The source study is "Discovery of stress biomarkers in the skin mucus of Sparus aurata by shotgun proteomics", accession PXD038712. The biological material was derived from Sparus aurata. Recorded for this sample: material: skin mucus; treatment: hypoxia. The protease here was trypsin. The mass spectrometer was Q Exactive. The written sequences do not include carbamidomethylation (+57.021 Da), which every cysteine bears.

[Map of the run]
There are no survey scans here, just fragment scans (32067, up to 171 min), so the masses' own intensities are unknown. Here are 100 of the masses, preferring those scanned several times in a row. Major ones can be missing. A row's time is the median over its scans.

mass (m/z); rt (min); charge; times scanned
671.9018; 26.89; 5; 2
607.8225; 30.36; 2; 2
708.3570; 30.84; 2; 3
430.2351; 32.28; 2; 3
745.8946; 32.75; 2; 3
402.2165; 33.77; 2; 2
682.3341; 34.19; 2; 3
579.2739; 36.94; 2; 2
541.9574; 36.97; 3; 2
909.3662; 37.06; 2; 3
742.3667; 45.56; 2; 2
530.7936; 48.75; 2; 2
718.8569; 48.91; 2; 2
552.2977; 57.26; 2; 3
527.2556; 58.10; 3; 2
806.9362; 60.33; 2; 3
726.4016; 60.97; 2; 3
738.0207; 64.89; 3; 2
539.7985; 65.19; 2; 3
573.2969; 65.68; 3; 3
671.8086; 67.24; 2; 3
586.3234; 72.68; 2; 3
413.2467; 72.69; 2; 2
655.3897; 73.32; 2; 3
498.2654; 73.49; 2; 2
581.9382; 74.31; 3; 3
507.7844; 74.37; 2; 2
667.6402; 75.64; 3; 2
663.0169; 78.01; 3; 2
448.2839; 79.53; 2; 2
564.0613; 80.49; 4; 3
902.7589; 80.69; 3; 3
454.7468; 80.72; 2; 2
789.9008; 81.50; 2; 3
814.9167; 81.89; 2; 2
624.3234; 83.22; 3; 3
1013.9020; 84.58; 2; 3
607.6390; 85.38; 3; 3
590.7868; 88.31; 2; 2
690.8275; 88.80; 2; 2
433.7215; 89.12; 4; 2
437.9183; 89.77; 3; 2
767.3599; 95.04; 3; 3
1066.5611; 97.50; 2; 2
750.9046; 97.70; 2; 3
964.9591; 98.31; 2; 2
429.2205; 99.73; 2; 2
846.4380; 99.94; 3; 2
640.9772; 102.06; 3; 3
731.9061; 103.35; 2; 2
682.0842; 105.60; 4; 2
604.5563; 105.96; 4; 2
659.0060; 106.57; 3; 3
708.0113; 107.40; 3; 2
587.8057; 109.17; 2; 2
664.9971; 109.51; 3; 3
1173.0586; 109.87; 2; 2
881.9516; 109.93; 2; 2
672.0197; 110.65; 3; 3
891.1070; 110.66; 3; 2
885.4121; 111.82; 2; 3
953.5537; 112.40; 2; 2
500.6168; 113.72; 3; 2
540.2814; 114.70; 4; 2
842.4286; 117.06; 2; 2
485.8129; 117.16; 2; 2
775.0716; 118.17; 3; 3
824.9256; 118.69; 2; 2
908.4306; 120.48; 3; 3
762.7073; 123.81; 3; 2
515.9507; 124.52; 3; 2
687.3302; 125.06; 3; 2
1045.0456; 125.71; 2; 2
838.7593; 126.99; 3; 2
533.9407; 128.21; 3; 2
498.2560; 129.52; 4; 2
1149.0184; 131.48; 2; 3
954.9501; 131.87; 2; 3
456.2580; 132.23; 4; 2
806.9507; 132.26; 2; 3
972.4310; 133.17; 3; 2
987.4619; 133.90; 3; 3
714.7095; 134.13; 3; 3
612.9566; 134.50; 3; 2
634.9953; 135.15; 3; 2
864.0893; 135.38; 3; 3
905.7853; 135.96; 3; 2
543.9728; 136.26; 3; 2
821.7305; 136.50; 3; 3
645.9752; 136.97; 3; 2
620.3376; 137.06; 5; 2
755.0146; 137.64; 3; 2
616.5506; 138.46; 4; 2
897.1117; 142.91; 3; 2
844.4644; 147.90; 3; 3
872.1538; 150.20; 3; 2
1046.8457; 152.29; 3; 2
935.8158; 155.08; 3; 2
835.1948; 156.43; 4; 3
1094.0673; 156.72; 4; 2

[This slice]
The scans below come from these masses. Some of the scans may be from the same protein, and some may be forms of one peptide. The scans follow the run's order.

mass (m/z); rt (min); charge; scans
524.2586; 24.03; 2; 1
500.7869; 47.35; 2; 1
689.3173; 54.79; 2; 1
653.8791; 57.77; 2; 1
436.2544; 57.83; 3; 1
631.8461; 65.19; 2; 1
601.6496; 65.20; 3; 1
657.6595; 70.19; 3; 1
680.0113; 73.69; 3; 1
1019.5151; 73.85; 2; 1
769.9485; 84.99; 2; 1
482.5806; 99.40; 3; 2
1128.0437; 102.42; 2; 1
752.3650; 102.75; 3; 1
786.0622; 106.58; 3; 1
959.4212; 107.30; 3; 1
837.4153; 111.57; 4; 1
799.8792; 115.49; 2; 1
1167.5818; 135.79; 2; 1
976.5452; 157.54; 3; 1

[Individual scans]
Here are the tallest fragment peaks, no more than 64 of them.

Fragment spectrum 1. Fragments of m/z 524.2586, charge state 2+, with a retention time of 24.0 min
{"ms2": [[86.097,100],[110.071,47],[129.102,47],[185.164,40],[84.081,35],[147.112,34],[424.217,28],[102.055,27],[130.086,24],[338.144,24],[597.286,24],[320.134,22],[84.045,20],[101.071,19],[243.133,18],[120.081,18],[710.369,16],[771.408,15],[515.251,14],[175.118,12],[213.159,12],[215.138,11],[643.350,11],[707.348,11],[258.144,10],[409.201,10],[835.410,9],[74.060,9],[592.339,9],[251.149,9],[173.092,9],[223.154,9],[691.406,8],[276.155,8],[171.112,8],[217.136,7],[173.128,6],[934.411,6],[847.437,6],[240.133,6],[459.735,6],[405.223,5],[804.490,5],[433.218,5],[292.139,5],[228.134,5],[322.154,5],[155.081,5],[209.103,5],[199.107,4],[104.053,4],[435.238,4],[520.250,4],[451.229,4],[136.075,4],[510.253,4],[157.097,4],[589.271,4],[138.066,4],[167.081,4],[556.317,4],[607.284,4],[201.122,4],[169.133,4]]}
Explained peaks: 147.11 = y1, 276.16 = y2, 510.25 = y4, 597.29 = y5, 710.37 = y6, 424.22 = y7++, 459.74 = y8++, 338.14 = b3, 451.23 = b4, 129.10 = y1-H2O, 130.09 = y1-NH3, 258.14 = y2-H2O, 320.13 = b3-H2O, 433.22 = b4-H2O, 520.25 = b5-H2O, 607.28 = b6-H2O, 102.06 = a1, 173.09 = a2, 515.25 = prec-H2O++, 173.13 = int. IS-CO, 201.12 = int. IS, 209.10 = int. AH, 223.15 = int. HI-CO, 251.15 = int. HI, 84.05 = imm(E-H2O), 84.08 = imm(K-NH3), 86.10 = imm(L/I), 110.07 = imm(H), 120.08 = imm(F)
ID: EAHISSFEK (99%)

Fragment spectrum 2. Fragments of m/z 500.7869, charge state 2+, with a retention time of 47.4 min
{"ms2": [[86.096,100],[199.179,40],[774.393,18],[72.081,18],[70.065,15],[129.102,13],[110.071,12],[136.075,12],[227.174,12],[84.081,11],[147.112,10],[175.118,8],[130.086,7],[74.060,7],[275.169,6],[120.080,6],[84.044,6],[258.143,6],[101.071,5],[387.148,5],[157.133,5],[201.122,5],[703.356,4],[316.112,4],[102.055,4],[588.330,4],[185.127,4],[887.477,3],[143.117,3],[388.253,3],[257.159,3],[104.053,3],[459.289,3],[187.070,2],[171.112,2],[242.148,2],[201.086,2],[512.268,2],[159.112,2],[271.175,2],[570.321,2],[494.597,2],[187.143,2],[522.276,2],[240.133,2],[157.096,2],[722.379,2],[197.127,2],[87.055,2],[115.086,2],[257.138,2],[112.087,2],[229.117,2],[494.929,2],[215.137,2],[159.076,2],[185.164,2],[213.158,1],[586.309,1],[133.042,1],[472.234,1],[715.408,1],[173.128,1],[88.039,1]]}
Explained peaks: 147.11 = y1, 275.17 = y2, 388.25 = y3, 459.29 = y4, 588.33 = y5, 703.36 = y6, 774.39 = y7, 887.48 = y8, 227.17 = b2, 129.10 = y1-H2O, 130.09 = y1-NH3, 257.16 = y2-H2O, 258.14 = y2-NH3, 570.32 = y5-H2O, 199.18 = a2, 157.13 = int. LA-CO, 159.08 = int. AD-CO, 185.13 = int. LA, 187.07 = int. AD, 201.09 = int. EA, 242.15 = int. LQ, 316.11 = int. ADE, 387.15 = int. ADEA, 84.04 = imm(E-H2O), 84.08 = imm(K-NH3), 86.10 = imm(L/I), 88.04 = imm(D), 101.07 = imm(Q), 102.06 = imm(E)
ID: LLADEALQK (99%)

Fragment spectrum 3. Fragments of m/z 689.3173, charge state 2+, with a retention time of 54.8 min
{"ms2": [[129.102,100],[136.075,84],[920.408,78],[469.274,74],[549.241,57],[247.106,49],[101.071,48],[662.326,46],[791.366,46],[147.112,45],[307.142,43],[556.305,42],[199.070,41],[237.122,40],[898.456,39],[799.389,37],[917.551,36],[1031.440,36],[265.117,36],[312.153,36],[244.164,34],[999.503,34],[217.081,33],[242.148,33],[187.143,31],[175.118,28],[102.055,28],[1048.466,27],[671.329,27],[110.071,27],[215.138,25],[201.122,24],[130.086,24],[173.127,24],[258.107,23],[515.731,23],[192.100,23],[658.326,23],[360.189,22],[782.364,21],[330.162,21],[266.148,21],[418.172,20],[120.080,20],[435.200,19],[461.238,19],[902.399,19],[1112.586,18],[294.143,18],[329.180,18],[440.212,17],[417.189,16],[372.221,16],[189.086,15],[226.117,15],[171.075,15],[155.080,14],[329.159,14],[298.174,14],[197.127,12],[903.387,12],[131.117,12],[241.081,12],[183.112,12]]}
Explained peaks: 147.11 = y1, 307.14 = y2, 435.20 = y3, 549.24 = y4, 662.33 = y5, 791.37 = y6, 920.41 = y7, 1048.47 = y8, 217.08 = b2, 330.16 = b3, 129.10 = y1-H2O, 130.09 = y1-NH3, 417.19 = y3-H2O, 418.17 = y3-NH3, 902.40 = y7-H2O, 903.39 = y7-NH3, 1031.44 = y8-NH3, 515.73 = y8-H2O++, 199.07 = b2-H2O, 312.15 = b3-H2O, 440.21 = b4-H2O, 102.06 = a1, 189.09 = a2, 329.18 = int. SLQ, 101.07 = imm(Q)
ID: ESLQEELNQCK (99%)
Looks chimeric with: YTLTVQDSPPGAK, 2+, precursor 688.86. Ions: 265.12 = b2, 372.22 = y4, 469.27 = y5, 556.31 = y6, 671.33 = y7, 799.39 = y8, 898.46 = y9, 999.50 = y10, 1112.59 = y11

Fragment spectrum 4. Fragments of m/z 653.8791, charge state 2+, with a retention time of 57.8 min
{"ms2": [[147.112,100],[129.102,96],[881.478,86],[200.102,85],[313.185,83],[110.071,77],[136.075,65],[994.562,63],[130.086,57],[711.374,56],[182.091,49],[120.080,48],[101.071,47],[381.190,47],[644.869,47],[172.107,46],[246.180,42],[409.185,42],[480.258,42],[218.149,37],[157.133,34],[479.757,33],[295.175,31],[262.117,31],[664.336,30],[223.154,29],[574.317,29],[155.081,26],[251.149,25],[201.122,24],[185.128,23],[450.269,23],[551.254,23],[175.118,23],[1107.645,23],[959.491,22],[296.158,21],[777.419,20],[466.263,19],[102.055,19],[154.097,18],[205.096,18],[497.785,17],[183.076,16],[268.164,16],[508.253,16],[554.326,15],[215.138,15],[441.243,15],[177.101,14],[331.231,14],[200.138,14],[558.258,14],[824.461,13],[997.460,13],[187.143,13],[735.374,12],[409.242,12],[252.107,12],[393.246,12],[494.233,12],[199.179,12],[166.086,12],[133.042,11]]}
Explained peaks: 147.11 = y1, 218.15 = y2, 331.23 = y3, 574.32 = y5, 711.37 = y6, 824.46 = y7, 881.48 = y8, 441.24 = y8++, 994.56 = y9, 497.79 = y9++, 1107.65 = y10, 554.33 = y10++, 200.10 = b2, 313.19 = b3, 129.10 = y1-H2O, 130.09 = y1-NH3, 200.14 = y2-H2O, 201.12 = y2-NH3, 182.09 = b2-H2O, 183.08 = b2-NH3, 295.18 = b3-H2O, 296.16 = b3-NH3, 409.24 = b4-NH3, 466.26 = b5-NH3, 959.49 = b9-NH3, 479.76 = b9-H2O++, 101.07 = a1, 172.11 = a2, 644.87 = prec-H2O++, 157.13 = int. AI-CO, 185.13 = int. AI, 223.15 = int. IH-CO, 251.15 = int. IH, 252.11 = int. HN, 494.23 = int. IHNE, 102.06 = imm(E), 110.07 = imm(H)
ID: QAILGIHNEIAK (99%)

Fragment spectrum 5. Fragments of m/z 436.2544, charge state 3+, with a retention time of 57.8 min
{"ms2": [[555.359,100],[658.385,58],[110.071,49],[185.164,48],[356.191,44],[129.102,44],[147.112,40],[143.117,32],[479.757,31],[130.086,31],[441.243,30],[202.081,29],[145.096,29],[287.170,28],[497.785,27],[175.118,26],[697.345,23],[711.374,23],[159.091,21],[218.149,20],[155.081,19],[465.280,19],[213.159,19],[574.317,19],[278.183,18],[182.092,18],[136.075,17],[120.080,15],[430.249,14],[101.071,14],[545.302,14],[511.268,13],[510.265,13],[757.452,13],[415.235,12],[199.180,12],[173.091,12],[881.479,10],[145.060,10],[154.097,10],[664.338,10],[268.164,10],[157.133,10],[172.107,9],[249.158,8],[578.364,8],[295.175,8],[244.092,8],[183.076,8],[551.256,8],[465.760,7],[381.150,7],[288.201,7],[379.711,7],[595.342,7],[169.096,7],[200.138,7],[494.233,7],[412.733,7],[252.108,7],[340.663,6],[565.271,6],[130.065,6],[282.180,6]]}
Same neutral mass as scan 4, at another charge and at about the same time. Recurring here: that scan's y1, y2, y5, y6, y8, y8++ and y9++.
Explained peaks: 147.11 = y1, 218.15 = y2, 574.32 = y5, 711.37 = y6, 356.19 = y6++, 412.73 = y7++, 881.48 = y8, 441.24 = y8++, 497.79 = y9++, 545.30 = b10++, 129.10 = y1-H2O, 130.09 = y1-NH3, 200.14 = y2-H2O, 182.09 = b2-H2O, 183.08 = b2-NH3, 295.18 = b3-H2O, 465.28 = b5-H2O, 578.36 = b6-H2O, 415.24 = b8-H2O++, 479.76 = b9-H2O++, 101.07 = a1, 172.11 = a2, 430.25 = prec-H2O+++, 381.15 = int. HNE, 494.23 = int. IHNE, 110.07 = imm(H)
ID: QAILGIHNEIAK (99%)

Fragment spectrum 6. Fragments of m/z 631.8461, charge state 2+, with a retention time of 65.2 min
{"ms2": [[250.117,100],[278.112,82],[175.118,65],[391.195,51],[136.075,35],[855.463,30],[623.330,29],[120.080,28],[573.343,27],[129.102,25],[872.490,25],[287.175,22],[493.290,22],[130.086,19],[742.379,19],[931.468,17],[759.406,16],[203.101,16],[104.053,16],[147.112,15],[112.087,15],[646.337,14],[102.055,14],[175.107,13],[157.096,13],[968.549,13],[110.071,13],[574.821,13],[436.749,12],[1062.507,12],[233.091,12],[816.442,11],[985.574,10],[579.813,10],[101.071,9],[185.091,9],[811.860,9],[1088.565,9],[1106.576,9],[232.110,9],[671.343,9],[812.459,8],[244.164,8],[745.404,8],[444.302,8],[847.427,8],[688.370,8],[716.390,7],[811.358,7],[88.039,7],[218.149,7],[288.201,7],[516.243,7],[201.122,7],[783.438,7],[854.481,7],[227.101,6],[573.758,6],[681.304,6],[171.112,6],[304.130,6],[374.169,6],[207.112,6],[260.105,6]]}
Explained peaks: 175.12 = y1, 444.30 = y3, 573.34 = y4, 688.37 = y5, 759.41 = y6, 872.49 = y7, 436.75 = y7++, 985.57 = y8, 493.29 = y8++, 574.82 = y9++, 278.11 = b2, 391.20 = b3, 1088.57 = b9, 671.34 = y5-NH3, 742.38 = y6-NH3, 854.48 = y7-H2O, 855.46 = y7-NH3, 968.55 = y8-NH3, 374.17 = b3-NH3, 250.12 = a2, 623.33 = prec-NH3++, 88.04 = imm(D), 102.06 = imm(E), 112.09 = imm(R-NH3), 136.08 = imm(Y)
ID: NYILADELRR (99%)
Looks chimeric with: TTMDAVAEEVAK, 2+, precursor 632.81. Ions: 147.11 = y1, 203.10 = b2, 218.15 = y2, 646.34 = y6, 745.40 = y7, 816.44 = y8, 931.47 = y9, 1062.51 = y10

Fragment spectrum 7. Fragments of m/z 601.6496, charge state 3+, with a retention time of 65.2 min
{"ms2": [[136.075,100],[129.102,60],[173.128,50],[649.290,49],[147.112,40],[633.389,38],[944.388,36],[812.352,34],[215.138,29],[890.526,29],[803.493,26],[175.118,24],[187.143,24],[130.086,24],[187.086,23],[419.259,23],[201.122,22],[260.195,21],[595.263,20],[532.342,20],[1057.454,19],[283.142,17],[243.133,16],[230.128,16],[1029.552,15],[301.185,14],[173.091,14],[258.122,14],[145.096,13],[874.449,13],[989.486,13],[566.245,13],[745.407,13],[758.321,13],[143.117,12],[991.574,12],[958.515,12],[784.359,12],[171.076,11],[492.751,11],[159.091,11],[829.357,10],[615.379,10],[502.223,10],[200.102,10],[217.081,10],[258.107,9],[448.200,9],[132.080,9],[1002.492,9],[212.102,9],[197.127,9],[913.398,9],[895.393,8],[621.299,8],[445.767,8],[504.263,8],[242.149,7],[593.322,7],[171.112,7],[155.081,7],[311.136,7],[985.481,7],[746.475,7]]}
Explained peaks: 147.11 = y1, 419.26 = y4, 532.34 = y5, 633.39 = y6, 746.48 = y7, 803.49 = y8, 890.53 = y9, 445.77 = y9++, 991.57 = y10, 502.22 = b4, 649.29 = b5, 812.35 = b6, 913.40 = b7, 1057.45 = b9, 129.10 = y1-H2O, 130.09 = y1-NH3, 615.38 = y6-H2O, 895.39 = b7-H2O, 448.20 = b7-H2O++, 621.30 = a5, 784.36 = a6, 143.12 = int. GL-CO, 171.11 = int. GL, 187.14 = int. LT-CO, 197.13 = int. LT-H2O, 215.14 = int. LT, 283.14 = int. FY-CO, 311.14 = int. FY, 136.08 = imm(Y)
ID: DRETFYTSGLTLGSKK (99%)

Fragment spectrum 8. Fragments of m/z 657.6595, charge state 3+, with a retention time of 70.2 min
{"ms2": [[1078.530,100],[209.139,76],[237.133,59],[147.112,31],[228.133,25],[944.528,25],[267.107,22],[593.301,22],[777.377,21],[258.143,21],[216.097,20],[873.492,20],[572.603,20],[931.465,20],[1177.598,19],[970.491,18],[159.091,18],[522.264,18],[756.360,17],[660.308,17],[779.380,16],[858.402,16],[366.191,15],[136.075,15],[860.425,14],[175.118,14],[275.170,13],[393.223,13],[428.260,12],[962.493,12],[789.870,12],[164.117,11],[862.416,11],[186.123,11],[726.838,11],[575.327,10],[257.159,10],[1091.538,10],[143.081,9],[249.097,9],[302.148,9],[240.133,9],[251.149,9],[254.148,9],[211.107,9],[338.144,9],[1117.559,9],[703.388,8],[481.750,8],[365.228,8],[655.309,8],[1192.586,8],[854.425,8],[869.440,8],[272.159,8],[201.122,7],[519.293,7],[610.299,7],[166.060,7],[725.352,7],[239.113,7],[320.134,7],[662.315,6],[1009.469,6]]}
Explained peaks: 147.11 = y1, 275.17 = y2, 519.29 = y4, 777.38 = y6, 962.49 = y8, 481.75 = y8++, 1091.54 = y9, 1192.59 = y10, 725.35 = y12++, 789.87 = y13++, 858.40 = y14++, 572.60 = y14+++, 610.30 = y15+++, 143.08 = b2, 393.22 = b4, 522.26 = b5, 593.30 = b6, 779.38 = b7, 1009.47 = b9, 662.32 = b12++, 726.84 = b13++, 257.16 = y2-H2O, 258.14 = y2-NH3, 862.42 = b8-H2O, 365.23 = a4, 320.13 = int. HEA-H2O, 338.14 = int. HEA, 159.09 = imm(W)
ID: AAIHEAWTEGKEEMLQK (99%)

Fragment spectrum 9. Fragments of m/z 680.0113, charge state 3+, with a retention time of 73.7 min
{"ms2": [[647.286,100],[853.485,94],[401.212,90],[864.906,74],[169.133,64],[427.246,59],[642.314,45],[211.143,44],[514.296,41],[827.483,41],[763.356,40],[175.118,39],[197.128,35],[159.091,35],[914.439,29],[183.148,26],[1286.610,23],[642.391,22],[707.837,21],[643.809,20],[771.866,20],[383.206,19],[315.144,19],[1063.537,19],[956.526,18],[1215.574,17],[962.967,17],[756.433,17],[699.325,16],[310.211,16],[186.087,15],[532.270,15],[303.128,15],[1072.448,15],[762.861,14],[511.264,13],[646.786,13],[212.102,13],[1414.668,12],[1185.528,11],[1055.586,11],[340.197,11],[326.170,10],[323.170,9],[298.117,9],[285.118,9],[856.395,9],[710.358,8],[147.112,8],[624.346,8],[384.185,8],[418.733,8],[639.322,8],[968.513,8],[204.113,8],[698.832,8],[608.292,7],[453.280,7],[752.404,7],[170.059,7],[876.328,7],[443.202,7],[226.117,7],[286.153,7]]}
Explained peaks: 175.12 = y1, 401.21 = y3, 514.30 = y4, 642.39 = y5, 756.43 = y6, 853.49 = y7, 427.25 = y7++, 968.51 = y8, 1215.57 = y10, 608.29 = y10++, 1286.61 = y11, 643.81 = y11++, 1414.67 = y12, 707.84 = y12++, 771.87 = y13++, 864.91 = y14++, 914.44 = y15++, 962.97 = y16++, 642.31 = y16+++, 211.14 = b2, 310.21 = b3, 624.35 = b5, 752.40 = b6, 1185.53 = b10, 762.86 = b13++, 286.15 = y2-H2O, 383.21 = y3-H2O, 384.19 = y3-NH3, 418.73 = y7-NH3++, 698.83 = y12-H2O++, 699.33 = y12-NH3++, 763.36 = y13-NH3++, 856.40 = y14-NH3++, 183.15 = a2, 169.13 = int. PV-CO, 197.13 = int. PV, 212.10 = int. PN, 315.14 = int. WQ, 340.20 = int. PNK, 443.20 = int. WQQ, 453.28 = int. PNKL, 511.26 = int. PVWQ, 639.32 = int. PVWQQ, 710.36 = int. PVWQQA, 159.09 = imm(W)
ID: IPVWQQACSDPNKLPER (99%)

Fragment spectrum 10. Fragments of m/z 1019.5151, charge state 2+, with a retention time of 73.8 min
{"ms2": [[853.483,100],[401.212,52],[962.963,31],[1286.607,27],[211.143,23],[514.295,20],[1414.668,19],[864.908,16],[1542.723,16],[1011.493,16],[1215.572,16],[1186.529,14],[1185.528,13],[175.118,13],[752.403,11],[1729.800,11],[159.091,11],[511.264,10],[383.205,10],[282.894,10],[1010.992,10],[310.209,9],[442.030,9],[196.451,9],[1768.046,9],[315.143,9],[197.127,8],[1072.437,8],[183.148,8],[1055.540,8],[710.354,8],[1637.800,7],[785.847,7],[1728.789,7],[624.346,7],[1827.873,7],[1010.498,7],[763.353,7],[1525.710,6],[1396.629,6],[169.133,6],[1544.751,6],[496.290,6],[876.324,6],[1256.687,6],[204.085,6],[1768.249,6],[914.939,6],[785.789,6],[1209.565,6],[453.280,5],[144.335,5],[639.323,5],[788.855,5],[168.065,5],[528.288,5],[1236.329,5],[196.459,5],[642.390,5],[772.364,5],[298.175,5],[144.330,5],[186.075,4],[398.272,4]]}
Same neutral mass as scan 9, in a different charge state and at about the same time. Recurring here: scan 9's y4, y5, y7, y10, y11, y12, y14++ and y16++.
Explained peaks: 175.12 = y1, 401.21 = y3, 514.30 = y4, 642.39 = y5, 853.48 = y7, 1055.54 = y9, 1215.57 = y10, 1286.61 = y11, 1414.67 = y12, 1542.72 = y13, 1728.79 = y14, 864.91 = y14++, 1827.87 = y15, 962.96 = y16++, 211.14 = b2, 310.21 = b3, 496.29 = b4, 624.35 = b5, 752.40 = b6, 1185.53 = b10, 1396.63 = b12, 1637.80 = b14, 383.21 = y3-H2O, 1525.71 = y13-NH3, 763.35 = y13-NH3++, 183.15 = a2, 1010.50 = prec-H2O++, 1010.99 = prec-NH3++, 169.13 = int. PV-CO, 197.13 = int. PV, 315.14 = int. WQ, 453.28 = int. PNKL, 511.26 = int. PVWQ, 639.32 = int. PVWQQ, 710.35 = int. PVWQQA, 159.09 = imm(W), 1011.49 = prec-NH3++ iso1, 1186.53 = b10 iso1, 1729.80 = y14 iso1
ID: IPVWQQACSDPNKLPER (99%)

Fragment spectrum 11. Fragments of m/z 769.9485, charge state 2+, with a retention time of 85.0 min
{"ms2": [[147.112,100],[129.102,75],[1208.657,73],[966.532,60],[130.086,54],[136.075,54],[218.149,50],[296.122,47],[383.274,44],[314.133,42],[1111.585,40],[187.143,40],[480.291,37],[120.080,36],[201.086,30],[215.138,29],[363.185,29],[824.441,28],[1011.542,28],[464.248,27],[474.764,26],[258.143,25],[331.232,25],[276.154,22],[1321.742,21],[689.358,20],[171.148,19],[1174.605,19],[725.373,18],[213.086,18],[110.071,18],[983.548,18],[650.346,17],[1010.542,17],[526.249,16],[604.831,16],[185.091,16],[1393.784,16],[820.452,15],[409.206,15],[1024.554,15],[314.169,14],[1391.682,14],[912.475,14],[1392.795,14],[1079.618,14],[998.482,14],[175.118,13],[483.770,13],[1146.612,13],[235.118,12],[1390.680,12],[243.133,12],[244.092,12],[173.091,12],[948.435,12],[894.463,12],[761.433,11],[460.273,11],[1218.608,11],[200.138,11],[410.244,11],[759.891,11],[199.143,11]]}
Explained peaks: 147.11 = y1, 218.15 = y2, 331.23 = y3, 460.27 = y4, 383.27 = b3, 966.53 = b10, 483.77 = b10++, 1079.62 = b11, 1208.66 = b12, 604.83 = b12++, 1321.74 = b13, 129.10 = y1-H2O, 130.09 = y1-NH3, 200.14 = y2-H2O, 410.24 = b9-H2O++, 474.76 = b10-H2O++, 761.43 = prec-NH3++, 314.17 = int. ELA
ID: RLIPGAGATEIELAK (90%)

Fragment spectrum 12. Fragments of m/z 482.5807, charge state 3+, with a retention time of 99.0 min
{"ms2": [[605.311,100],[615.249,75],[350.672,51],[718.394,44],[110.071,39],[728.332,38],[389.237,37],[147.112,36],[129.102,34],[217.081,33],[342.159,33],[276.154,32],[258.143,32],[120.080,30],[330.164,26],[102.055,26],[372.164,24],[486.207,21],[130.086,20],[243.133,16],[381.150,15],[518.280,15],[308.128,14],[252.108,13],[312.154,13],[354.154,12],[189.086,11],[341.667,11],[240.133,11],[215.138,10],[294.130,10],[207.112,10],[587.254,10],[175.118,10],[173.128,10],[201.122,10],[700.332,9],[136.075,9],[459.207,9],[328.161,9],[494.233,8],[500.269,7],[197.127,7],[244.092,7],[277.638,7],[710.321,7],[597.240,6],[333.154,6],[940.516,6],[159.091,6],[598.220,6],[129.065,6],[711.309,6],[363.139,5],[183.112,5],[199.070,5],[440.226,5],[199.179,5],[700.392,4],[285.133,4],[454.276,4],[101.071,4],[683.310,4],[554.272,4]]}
Explained peaks: 147.11 = y1, 276.15 = y2, 389.24 = y3, 518.28 = y4, 605.31 = y5, 718.39 = y6, 372.16 = b3, 486.21 = b4, 615.25 = b5, 308.13 = b5++, 728.33 = b6, 129.10 = y1-H2O, 130.09 = y1-NH3, 258.14 = y2-H2O, 500.27 = y4-H2O, 354.15 = b3-H2O, 597.24 = b5-H2O, 598.22 = b5-NH3, 710.32 = b6-H2O, 711.31 = b6-NH3, 207.11 = a2, 587.25 = a5, 173.13 = int. LS-CO, 183.11 = int. LS-H2O, 189.09 = int. SE-CO, 199.07 = int. SE-H2O, 201.12 = int. LS, 215.14 = int. EL-CO, 217.08 = int. SE, 243.13 = int. EL, 244.09 = int. NE, 252.11 = int. HN, 285.13 = int. FH, 312.15 = int. LSE-H2O, 330.16 = int. LSE, 363.14 = int. HNE-H2O, 381.15 = int. HNE, 459.21 = int. SELE, 494.23 = int. HNEL, 102.06 = imm(E), 110.07 = imm(H), 120.08 = imm(F)
ID: SFHNELLSELEK (99%)

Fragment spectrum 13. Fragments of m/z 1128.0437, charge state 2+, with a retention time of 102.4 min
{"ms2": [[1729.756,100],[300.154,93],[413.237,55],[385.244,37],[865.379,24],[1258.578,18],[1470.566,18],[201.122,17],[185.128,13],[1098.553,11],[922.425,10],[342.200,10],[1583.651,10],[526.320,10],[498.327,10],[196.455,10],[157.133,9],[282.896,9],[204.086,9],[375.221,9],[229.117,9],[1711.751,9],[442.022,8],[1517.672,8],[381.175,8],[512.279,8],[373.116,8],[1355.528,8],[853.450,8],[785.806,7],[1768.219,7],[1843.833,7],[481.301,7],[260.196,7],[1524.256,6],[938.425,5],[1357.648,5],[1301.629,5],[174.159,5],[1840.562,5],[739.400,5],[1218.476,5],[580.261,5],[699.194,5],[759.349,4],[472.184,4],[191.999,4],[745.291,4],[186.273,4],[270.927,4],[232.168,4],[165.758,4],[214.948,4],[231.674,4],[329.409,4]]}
Explained peaks: 260.20 = y2, 375.22 = y3, 512.28 = y4, 739.40 = y6, 853.45 = y7, 1098.55 = y10, 1258.58 = y11, 1357.65 = y12, 1517.67 = y13, 759.35 = y13++, 1729.76 = y15, 865.38 = y15++, 185.13 = b2, 300.15 = b3, 413.24 = b4, 526.32 = b5, 1711.75 = y15-H2O, 157.13 = a2, 385.24 = a4, 498.33 = a5, 201.12 = int. LD-CO, 229.12 = int. LD, 342.20 = int. LDI, 373.12 = int. PDC, 472.18 = int. PDCV
ID: ALDILPDCVCSSANNLHDIK (99%)

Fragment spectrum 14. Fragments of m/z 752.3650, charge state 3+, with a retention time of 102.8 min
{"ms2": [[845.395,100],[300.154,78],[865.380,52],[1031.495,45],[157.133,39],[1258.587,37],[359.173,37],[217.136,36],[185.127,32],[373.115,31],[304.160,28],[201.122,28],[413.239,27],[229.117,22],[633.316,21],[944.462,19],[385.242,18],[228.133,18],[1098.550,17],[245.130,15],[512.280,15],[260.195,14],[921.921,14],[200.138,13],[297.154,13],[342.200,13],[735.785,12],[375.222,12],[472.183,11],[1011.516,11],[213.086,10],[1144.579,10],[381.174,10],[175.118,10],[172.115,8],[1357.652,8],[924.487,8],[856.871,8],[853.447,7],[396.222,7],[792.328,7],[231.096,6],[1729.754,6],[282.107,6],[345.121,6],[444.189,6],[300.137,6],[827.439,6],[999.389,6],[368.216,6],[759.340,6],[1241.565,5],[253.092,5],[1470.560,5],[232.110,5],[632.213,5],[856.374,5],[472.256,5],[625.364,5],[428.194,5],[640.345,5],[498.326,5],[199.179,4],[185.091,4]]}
Same neutral mass as scan 13, at another charge and at about the same time. Shared peaks include that scan's y4, y7, y10, y11, y12, y13++, y15 and y15++.
Explained peaks: 260.20 = y2, 375.22 = y3, 512.28 = y4, 625.36 = y5, 853.45 = y7, 924.49 = y8, 1011.52 = y9, 1098.55 = y10, 1258.59 = y11, 1357.65 = y12, 759.34 = y13++, 1729.75 = y15, 865.38 = y15++, 921.92 = y16++, 185.13 = b2, 300.15 = b3, 413.24 = b4, 856.37 = y15-H2O++, 856.87 = y15-NH3++, 157.13 = a2, 385.24 = a4, 342.20 = int. LDI, 373.12 = int. PDC, 472.18 = int. PDCV, 632.21 = int. PDCVC
ID: ALDILPDCVCSSANNLHDIK (99%)
Looks chimeric with: MINLSVPDTIDER, 2+, precursor 751.88. Ions: 175.12 = y1, 245.13 = b2, 304.16 = y2, 359.17 = b3, 472.26 = b4, 633.32 = y5, 845.40 = y7, 944.46 = y8, 1031.50 = y9, 1144.58 = y10

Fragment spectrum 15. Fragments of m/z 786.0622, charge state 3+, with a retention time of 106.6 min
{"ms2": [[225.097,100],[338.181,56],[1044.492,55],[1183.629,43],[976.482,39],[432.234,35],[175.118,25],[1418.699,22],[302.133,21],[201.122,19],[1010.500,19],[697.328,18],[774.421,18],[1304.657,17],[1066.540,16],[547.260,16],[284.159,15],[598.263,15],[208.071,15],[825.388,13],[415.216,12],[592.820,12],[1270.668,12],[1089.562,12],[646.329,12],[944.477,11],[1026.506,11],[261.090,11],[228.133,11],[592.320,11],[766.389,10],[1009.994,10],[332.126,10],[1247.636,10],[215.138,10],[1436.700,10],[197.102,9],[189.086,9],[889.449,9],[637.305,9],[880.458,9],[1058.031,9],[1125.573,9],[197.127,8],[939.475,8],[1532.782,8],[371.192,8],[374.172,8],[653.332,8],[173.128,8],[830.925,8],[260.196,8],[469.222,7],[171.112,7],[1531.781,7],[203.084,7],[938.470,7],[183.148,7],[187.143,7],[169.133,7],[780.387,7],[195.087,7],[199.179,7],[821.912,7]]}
Explained peaks: 175.12 = y1, 432.23 = y3, 547.26 = y4, 646.33 = y5, 774.42 = y6, 889.45 = y7, 976.48 = y8, 1089.56 = y9, 1247.64 = y11, 1304.66 = y12, 1418.70 = y13, 1531.78 = y14, 766.39 = y14++, 944.48 = y17++, 1009.99 = y18++, 1066.54 = y19++, 225.10 = b2, 338.18 = b3, 469.22 = b4, 598.26 = b5, 697.33 = b6, 825.39 = b7, 938.47 = b8, 821.91 = y15-NH3++, 1058.03 = y19-NH3++, 197.10 = a2, 780.39 = prec-NH3+++, 173.13 = int. IS-CO, 187.14 = int. TI-CO, 197.13 = int. TI-H2O, 201.12 = int. IS, 215.14 = int. TI, 228.13 = int. VQ, 261.09 = int. ME, 374.17 = int. LME, 939.48 = b8 iso1, 1010.50 = y18++ iso1, 1532.78 = y14 iso1
ID: SHLMEVQLNGGTISDKVDWAR (99%)

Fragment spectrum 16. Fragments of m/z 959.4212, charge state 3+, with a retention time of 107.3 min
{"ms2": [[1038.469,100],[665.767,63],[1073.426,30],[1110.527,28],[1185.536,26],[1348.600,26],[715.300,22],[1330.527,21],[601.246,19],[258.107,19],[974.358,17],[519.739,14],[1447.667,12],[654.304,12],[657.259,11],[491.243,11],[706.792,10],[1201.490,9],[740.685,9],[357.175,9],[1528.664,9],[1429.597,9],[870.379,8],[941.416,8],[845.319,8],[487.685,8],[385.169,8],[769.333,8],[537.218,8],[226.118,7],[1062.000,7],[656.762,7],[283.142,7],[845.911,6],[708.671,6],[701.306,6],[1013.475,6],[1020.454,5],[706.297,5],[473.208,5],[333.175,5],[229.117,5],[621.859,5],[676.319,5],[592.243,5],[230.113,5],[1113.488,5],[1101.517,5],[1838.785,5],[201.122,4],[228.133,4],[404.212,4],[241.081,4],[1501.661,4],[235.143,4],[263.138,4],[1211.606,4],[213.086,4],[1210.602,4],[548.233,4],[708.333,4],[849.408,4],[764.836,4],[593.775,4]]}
Explained peaks: 333.18 = y3, 404.21 = y4, 491.24 = y5, 654.30 = y6, 769.33 = y7, 385.17 = y7++, 870.38 = y8, 941.42 = y9, 1038.47 = y10, 519.74 = y10++, 1185.54 = y11, 1348.60 = y12, 1447.67 = y13, 473.21 = b4, 845.32 = b7, 974.36 = b8, 487.69 = b8++, 1073.43 = b9, 537.22 = b9++, 1201.49 = b10, 601.25 = b10++, 1330.53 = b11, 665.77 = b11++, 1429.60 = b12, 715.30 = b12++, 1528.66 = b13, 764.84 = b13++, 1838.79 = b15, 1020.45 = y10-H2O, 592.24 = b10-H2O++, 656.76 = b11-H2O++, 657.26 = b11-NH3++, 706.30 = b12-H2O++, 706.79 = b12-NH3++, 201.12 = int. EV-CO, 228.13 = int. VQ, 229.12 = int. EV, 230.11 = int. QE-CO, 235.14 = int. VY-CO, 258.11 = int. QE, 263.14 = int. VY, 357.18 = int. EVQ, 548.23 = int. PATDY
ID: NSDRPCDEVQEVVYFPATDYSAGEK (90%)

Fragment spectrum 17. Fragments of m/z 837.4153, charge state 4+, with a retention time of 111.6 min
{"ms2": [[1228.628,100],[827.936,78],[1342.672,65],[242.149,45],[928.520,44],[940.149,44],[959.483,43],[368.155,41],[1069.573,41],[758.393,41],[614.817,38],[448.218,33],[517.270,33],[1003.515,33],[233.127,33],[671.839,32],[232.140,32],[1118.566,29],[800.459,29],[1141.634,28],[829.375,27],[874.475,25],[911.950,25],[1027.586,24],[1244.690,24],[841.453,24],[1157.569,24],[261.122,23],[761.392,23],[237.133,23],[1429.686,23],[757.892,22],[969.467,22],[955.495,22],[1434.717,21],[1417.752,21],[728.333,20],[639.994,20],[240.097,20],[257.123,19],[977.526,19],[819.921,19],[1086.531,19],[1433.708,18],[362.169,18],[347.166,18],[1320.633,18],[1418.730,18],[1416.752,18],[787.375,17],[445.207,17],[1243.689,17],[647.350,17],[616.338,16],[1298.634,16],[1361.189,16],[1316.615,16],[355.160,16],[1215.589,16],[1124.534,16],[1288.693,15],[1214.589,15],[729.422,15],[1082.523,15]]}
Explained peaks: 448.22 = y3, 647.35 = y5, 761.39 = y6, 874.48 = y7, 1003.52 = y8, 1228.63 = y10, 614.82 = y10++, 1342.67 = y11, 671.84 = y11++, 959.48 = y16++, 639.99 = y16+++, 841.45 = b7, 955.50 = b8, 1086.53 = b9, 1157.57 = b10, 1214.59 = b11, 1429.69 = b13, 355.16 = int. PQE, 362.17 = int. PYT, 1215.59 = b11 iso1
ID: IVQTYHVNMAGTNPYTTINPQEINAKWDK (90%)
Looks chimeric with: QQQFNVQALVAVGDR, 2+, precursor 836.94. Ions: 257.12 = b2, 347.17 = y3, 517.27 = y5, 616.34 = y6, 729.42 = y7, 800.46 = y8, 928.52 = y9, 1027.59 = y10, 1141.63 = y11, 1288.69 = y12, 1416.75 = y13

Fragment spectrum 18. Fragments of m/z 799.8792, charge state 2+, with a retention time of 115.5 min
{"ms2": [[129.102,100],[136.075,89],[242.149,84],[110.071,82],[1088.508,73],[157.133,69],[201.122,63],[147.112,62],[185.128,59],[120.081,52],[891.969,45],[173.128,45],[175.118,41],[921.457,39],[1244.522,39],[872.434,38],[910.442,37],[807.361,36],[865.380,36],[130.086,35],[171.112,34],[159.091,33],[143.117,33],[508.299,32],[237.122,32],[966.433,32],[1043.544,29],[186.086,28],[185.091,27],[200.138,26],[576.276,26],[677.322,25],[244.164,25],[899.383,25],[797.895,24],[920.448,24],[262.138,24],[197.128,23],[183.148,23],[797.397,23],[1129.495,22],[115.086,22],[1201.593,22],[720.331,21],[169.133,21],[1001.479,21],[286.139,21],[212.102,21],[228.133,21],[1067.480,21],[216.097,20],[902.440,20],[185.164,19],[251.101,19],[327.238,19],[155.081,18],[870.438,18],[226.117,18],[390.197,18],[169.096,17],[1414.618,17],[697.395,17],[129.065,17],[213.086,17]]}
Explained peaks: 147.11 = y1, 262.14 = y2, 390.20 = y3, 576.28 = y4, 677.32 = y5, 865.38 = y7, 966.43 = y8, 1129.50 = y9, 1244.52 = y10, 1414.62 = y12, 185.13 = b2, 242.15 = b3, 129.10 = y1-H2O, 130.09 = y1-NH3, 157.13 = a2, 286.14 = int. GLD, 136.08 = imm(Y), 159.09 = imm(W)
ID: ALGLDYTGMTWQDK (99%)

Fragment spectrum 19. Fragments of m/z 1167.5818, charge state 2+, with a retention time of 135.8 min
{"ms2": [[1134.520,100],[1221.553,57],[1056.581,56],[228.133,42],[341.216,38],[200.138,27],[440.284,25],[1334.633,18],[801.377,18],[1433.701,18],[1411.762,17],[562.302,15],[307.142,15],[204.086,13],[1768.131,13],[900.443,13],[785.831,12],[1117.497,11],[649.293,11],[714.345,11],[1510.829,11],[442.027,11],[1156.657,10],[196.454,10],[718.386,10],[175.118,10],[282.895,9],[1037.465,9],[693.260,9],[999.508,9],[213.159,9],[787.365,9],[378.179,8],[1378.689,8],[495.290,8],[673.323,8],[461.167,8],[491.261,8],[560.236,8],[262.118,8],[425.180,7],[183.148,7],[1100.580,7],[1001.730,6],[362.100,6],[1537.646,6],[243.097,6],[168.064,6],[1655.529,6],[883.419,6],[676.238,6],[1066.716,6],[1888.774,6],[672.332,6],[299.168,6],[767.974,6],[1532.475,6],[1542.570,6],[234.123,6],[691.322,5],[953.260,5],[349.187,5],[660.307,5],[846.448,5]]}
Explained peaks: nothing assigned
ID: unidentified

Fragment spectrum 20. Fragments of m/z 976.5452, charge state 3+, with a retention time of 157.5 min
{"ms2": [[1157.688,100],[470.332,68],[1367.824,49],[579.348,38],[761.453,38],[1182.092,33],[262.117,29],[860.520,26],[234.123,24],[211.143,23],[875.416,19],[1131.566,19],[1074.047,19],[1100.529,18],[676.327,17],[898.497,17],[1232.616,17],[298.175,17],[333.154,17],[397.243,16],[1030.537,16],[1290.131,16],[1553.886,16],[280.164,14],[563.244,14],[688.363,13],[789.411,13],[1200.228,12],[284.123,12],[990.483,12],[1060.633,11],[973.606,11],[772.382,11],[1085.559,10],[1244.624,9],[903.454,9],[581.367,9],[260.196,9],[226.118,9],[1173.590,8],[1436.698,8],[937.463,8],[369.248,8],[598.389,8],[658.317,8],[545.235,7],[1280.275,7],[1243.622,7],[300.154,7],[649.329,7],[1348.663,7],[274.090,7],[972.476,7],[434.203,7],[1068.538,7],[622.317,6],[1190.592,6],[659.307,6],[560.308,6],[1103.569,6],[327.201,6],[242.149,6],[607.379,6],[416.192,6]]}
Explained peaks: 260.20 = y2, 470.33 = y4, 598.39 = y5, 761.45 = y6, 860.52 = y7, 973.61 = y8, 1060.63 = y9, 1157.69 = y10, 579.35 = y10++, 1367.82 = y12, 1553.89 = y14, 262.12 = b2, 333.15 = b3, 434.20 = b4, 563.24 = b5, 676.33 = b6, 789.41 = b7, 903.45 = b8, 990.48 = b9, 1103.57 = b10, 1190.59 = b11, 581.37 = y5-NH3, 416.19 = b4-H2O, 545.24 = b5-H2O, 658.32 = b6-H2O, 659.31 = b6-NH3, 772.38 = b7-NH3, 972.48 = b9-H2O, 1085.56 = b10-H2O, 1243.62 = b12-H2O, 234.12 = a2, 211.14 = int. PL, 226.12 = int. QP, 242.15 = int. AIG, 280.16 = int. LPS-H2O, 284.12 = int. GEP, 298.18 = int. LPS, 300.15 = int. IGE, 397.24 = int. PSLV, 560.31 = int. PSLVY, 607.38 = int. PLPSLV, 688.36 = int. PSLVYQ, 1244.62 = b12-H2O iso1
ID: NFATEILNSLSAIGEPLPSLVYQPLLK (99%)

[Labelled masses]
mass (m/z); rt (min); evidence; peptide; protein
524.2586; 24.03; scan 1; EAHISSFEK; ACSS2
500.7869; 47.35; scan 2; LLADEALQK; ACSS2
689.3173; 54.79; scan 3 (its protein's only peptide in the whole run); ESLQEELNQCK; utrn (rests on one peptide)
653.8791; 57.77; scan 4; QAILGIHNEIAK; ACTN1
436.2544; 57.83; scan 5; QAILGIHNEIAK; ACTN1
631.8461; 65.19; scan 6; NYILADELRR; ACTN1
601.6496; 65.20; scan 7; DRETFYTSGLTLGSKK; PFN2
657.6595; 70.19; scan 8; AAIHEAWTEGKEEMLQK; ACTN1
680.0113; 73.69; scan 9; IPVWQQACSDPNKLPER; BAIAP2
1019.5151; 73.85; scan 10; IPVWQQACSDPNKLPER; BAIAP2
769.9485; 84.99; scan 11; RLIPGAGATEIELAK; CCT8
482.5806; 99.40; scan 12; SFHNELLSELEK; BAIAP2
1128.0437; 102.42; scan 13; ALDILPDCVCSSANNLHDIK; CCT8
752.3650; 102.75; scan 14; ALDILPDCVCSSANNLHDIK; CCT8
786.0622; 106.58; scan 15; SHLMEVQLNGGTISDKVDWAR; RPL3
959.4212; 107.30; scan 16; NSDRPCDEVQEVVYFPATDYSAGEK; SCRN3
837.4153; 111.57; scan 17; IVQTYHVNMAGTNPYTTINPQEINAKWDK; ACTN1
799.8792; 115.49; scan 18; ALGLDYTGMTWQDK; XPNPEP1
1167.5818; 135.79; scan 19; unassigned; -
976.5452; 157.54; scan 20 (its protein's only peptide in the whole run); NFATEILNSLSAIGEPLPSLVYQPLLK; GLMN (rests on one peptide)

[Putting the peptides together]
- Scans 1 and 2: 2 peptides of Propionate--CoA ligase (ACSS2, A0A671Z0X7). These scans cover residues 21-29 and 211-219 of its 696 residues.
- Scans 4, 5, 6, 8 and 17: 4 peptides of Actinin, alpha 1 (ACTN1, A0A671YEA6). These scans cover residues 403-419, 566-606 and 863-872 of its 914 residues.
- Scans 9, 10 and 12: 2 peptides of BAR/IMD domain-containing adapter protein 2 (BAIAP2, A0A671Z0D5). These scans cover residues 102-113 and 229-245 of its 555 residues.
- Scans 11, 13 and 14: 2 peptides of T-complex protein 1 subunit theta (CCT8, A0A671WRU4). These scans cover residues 139-158 and 407-421 of its 557 residues.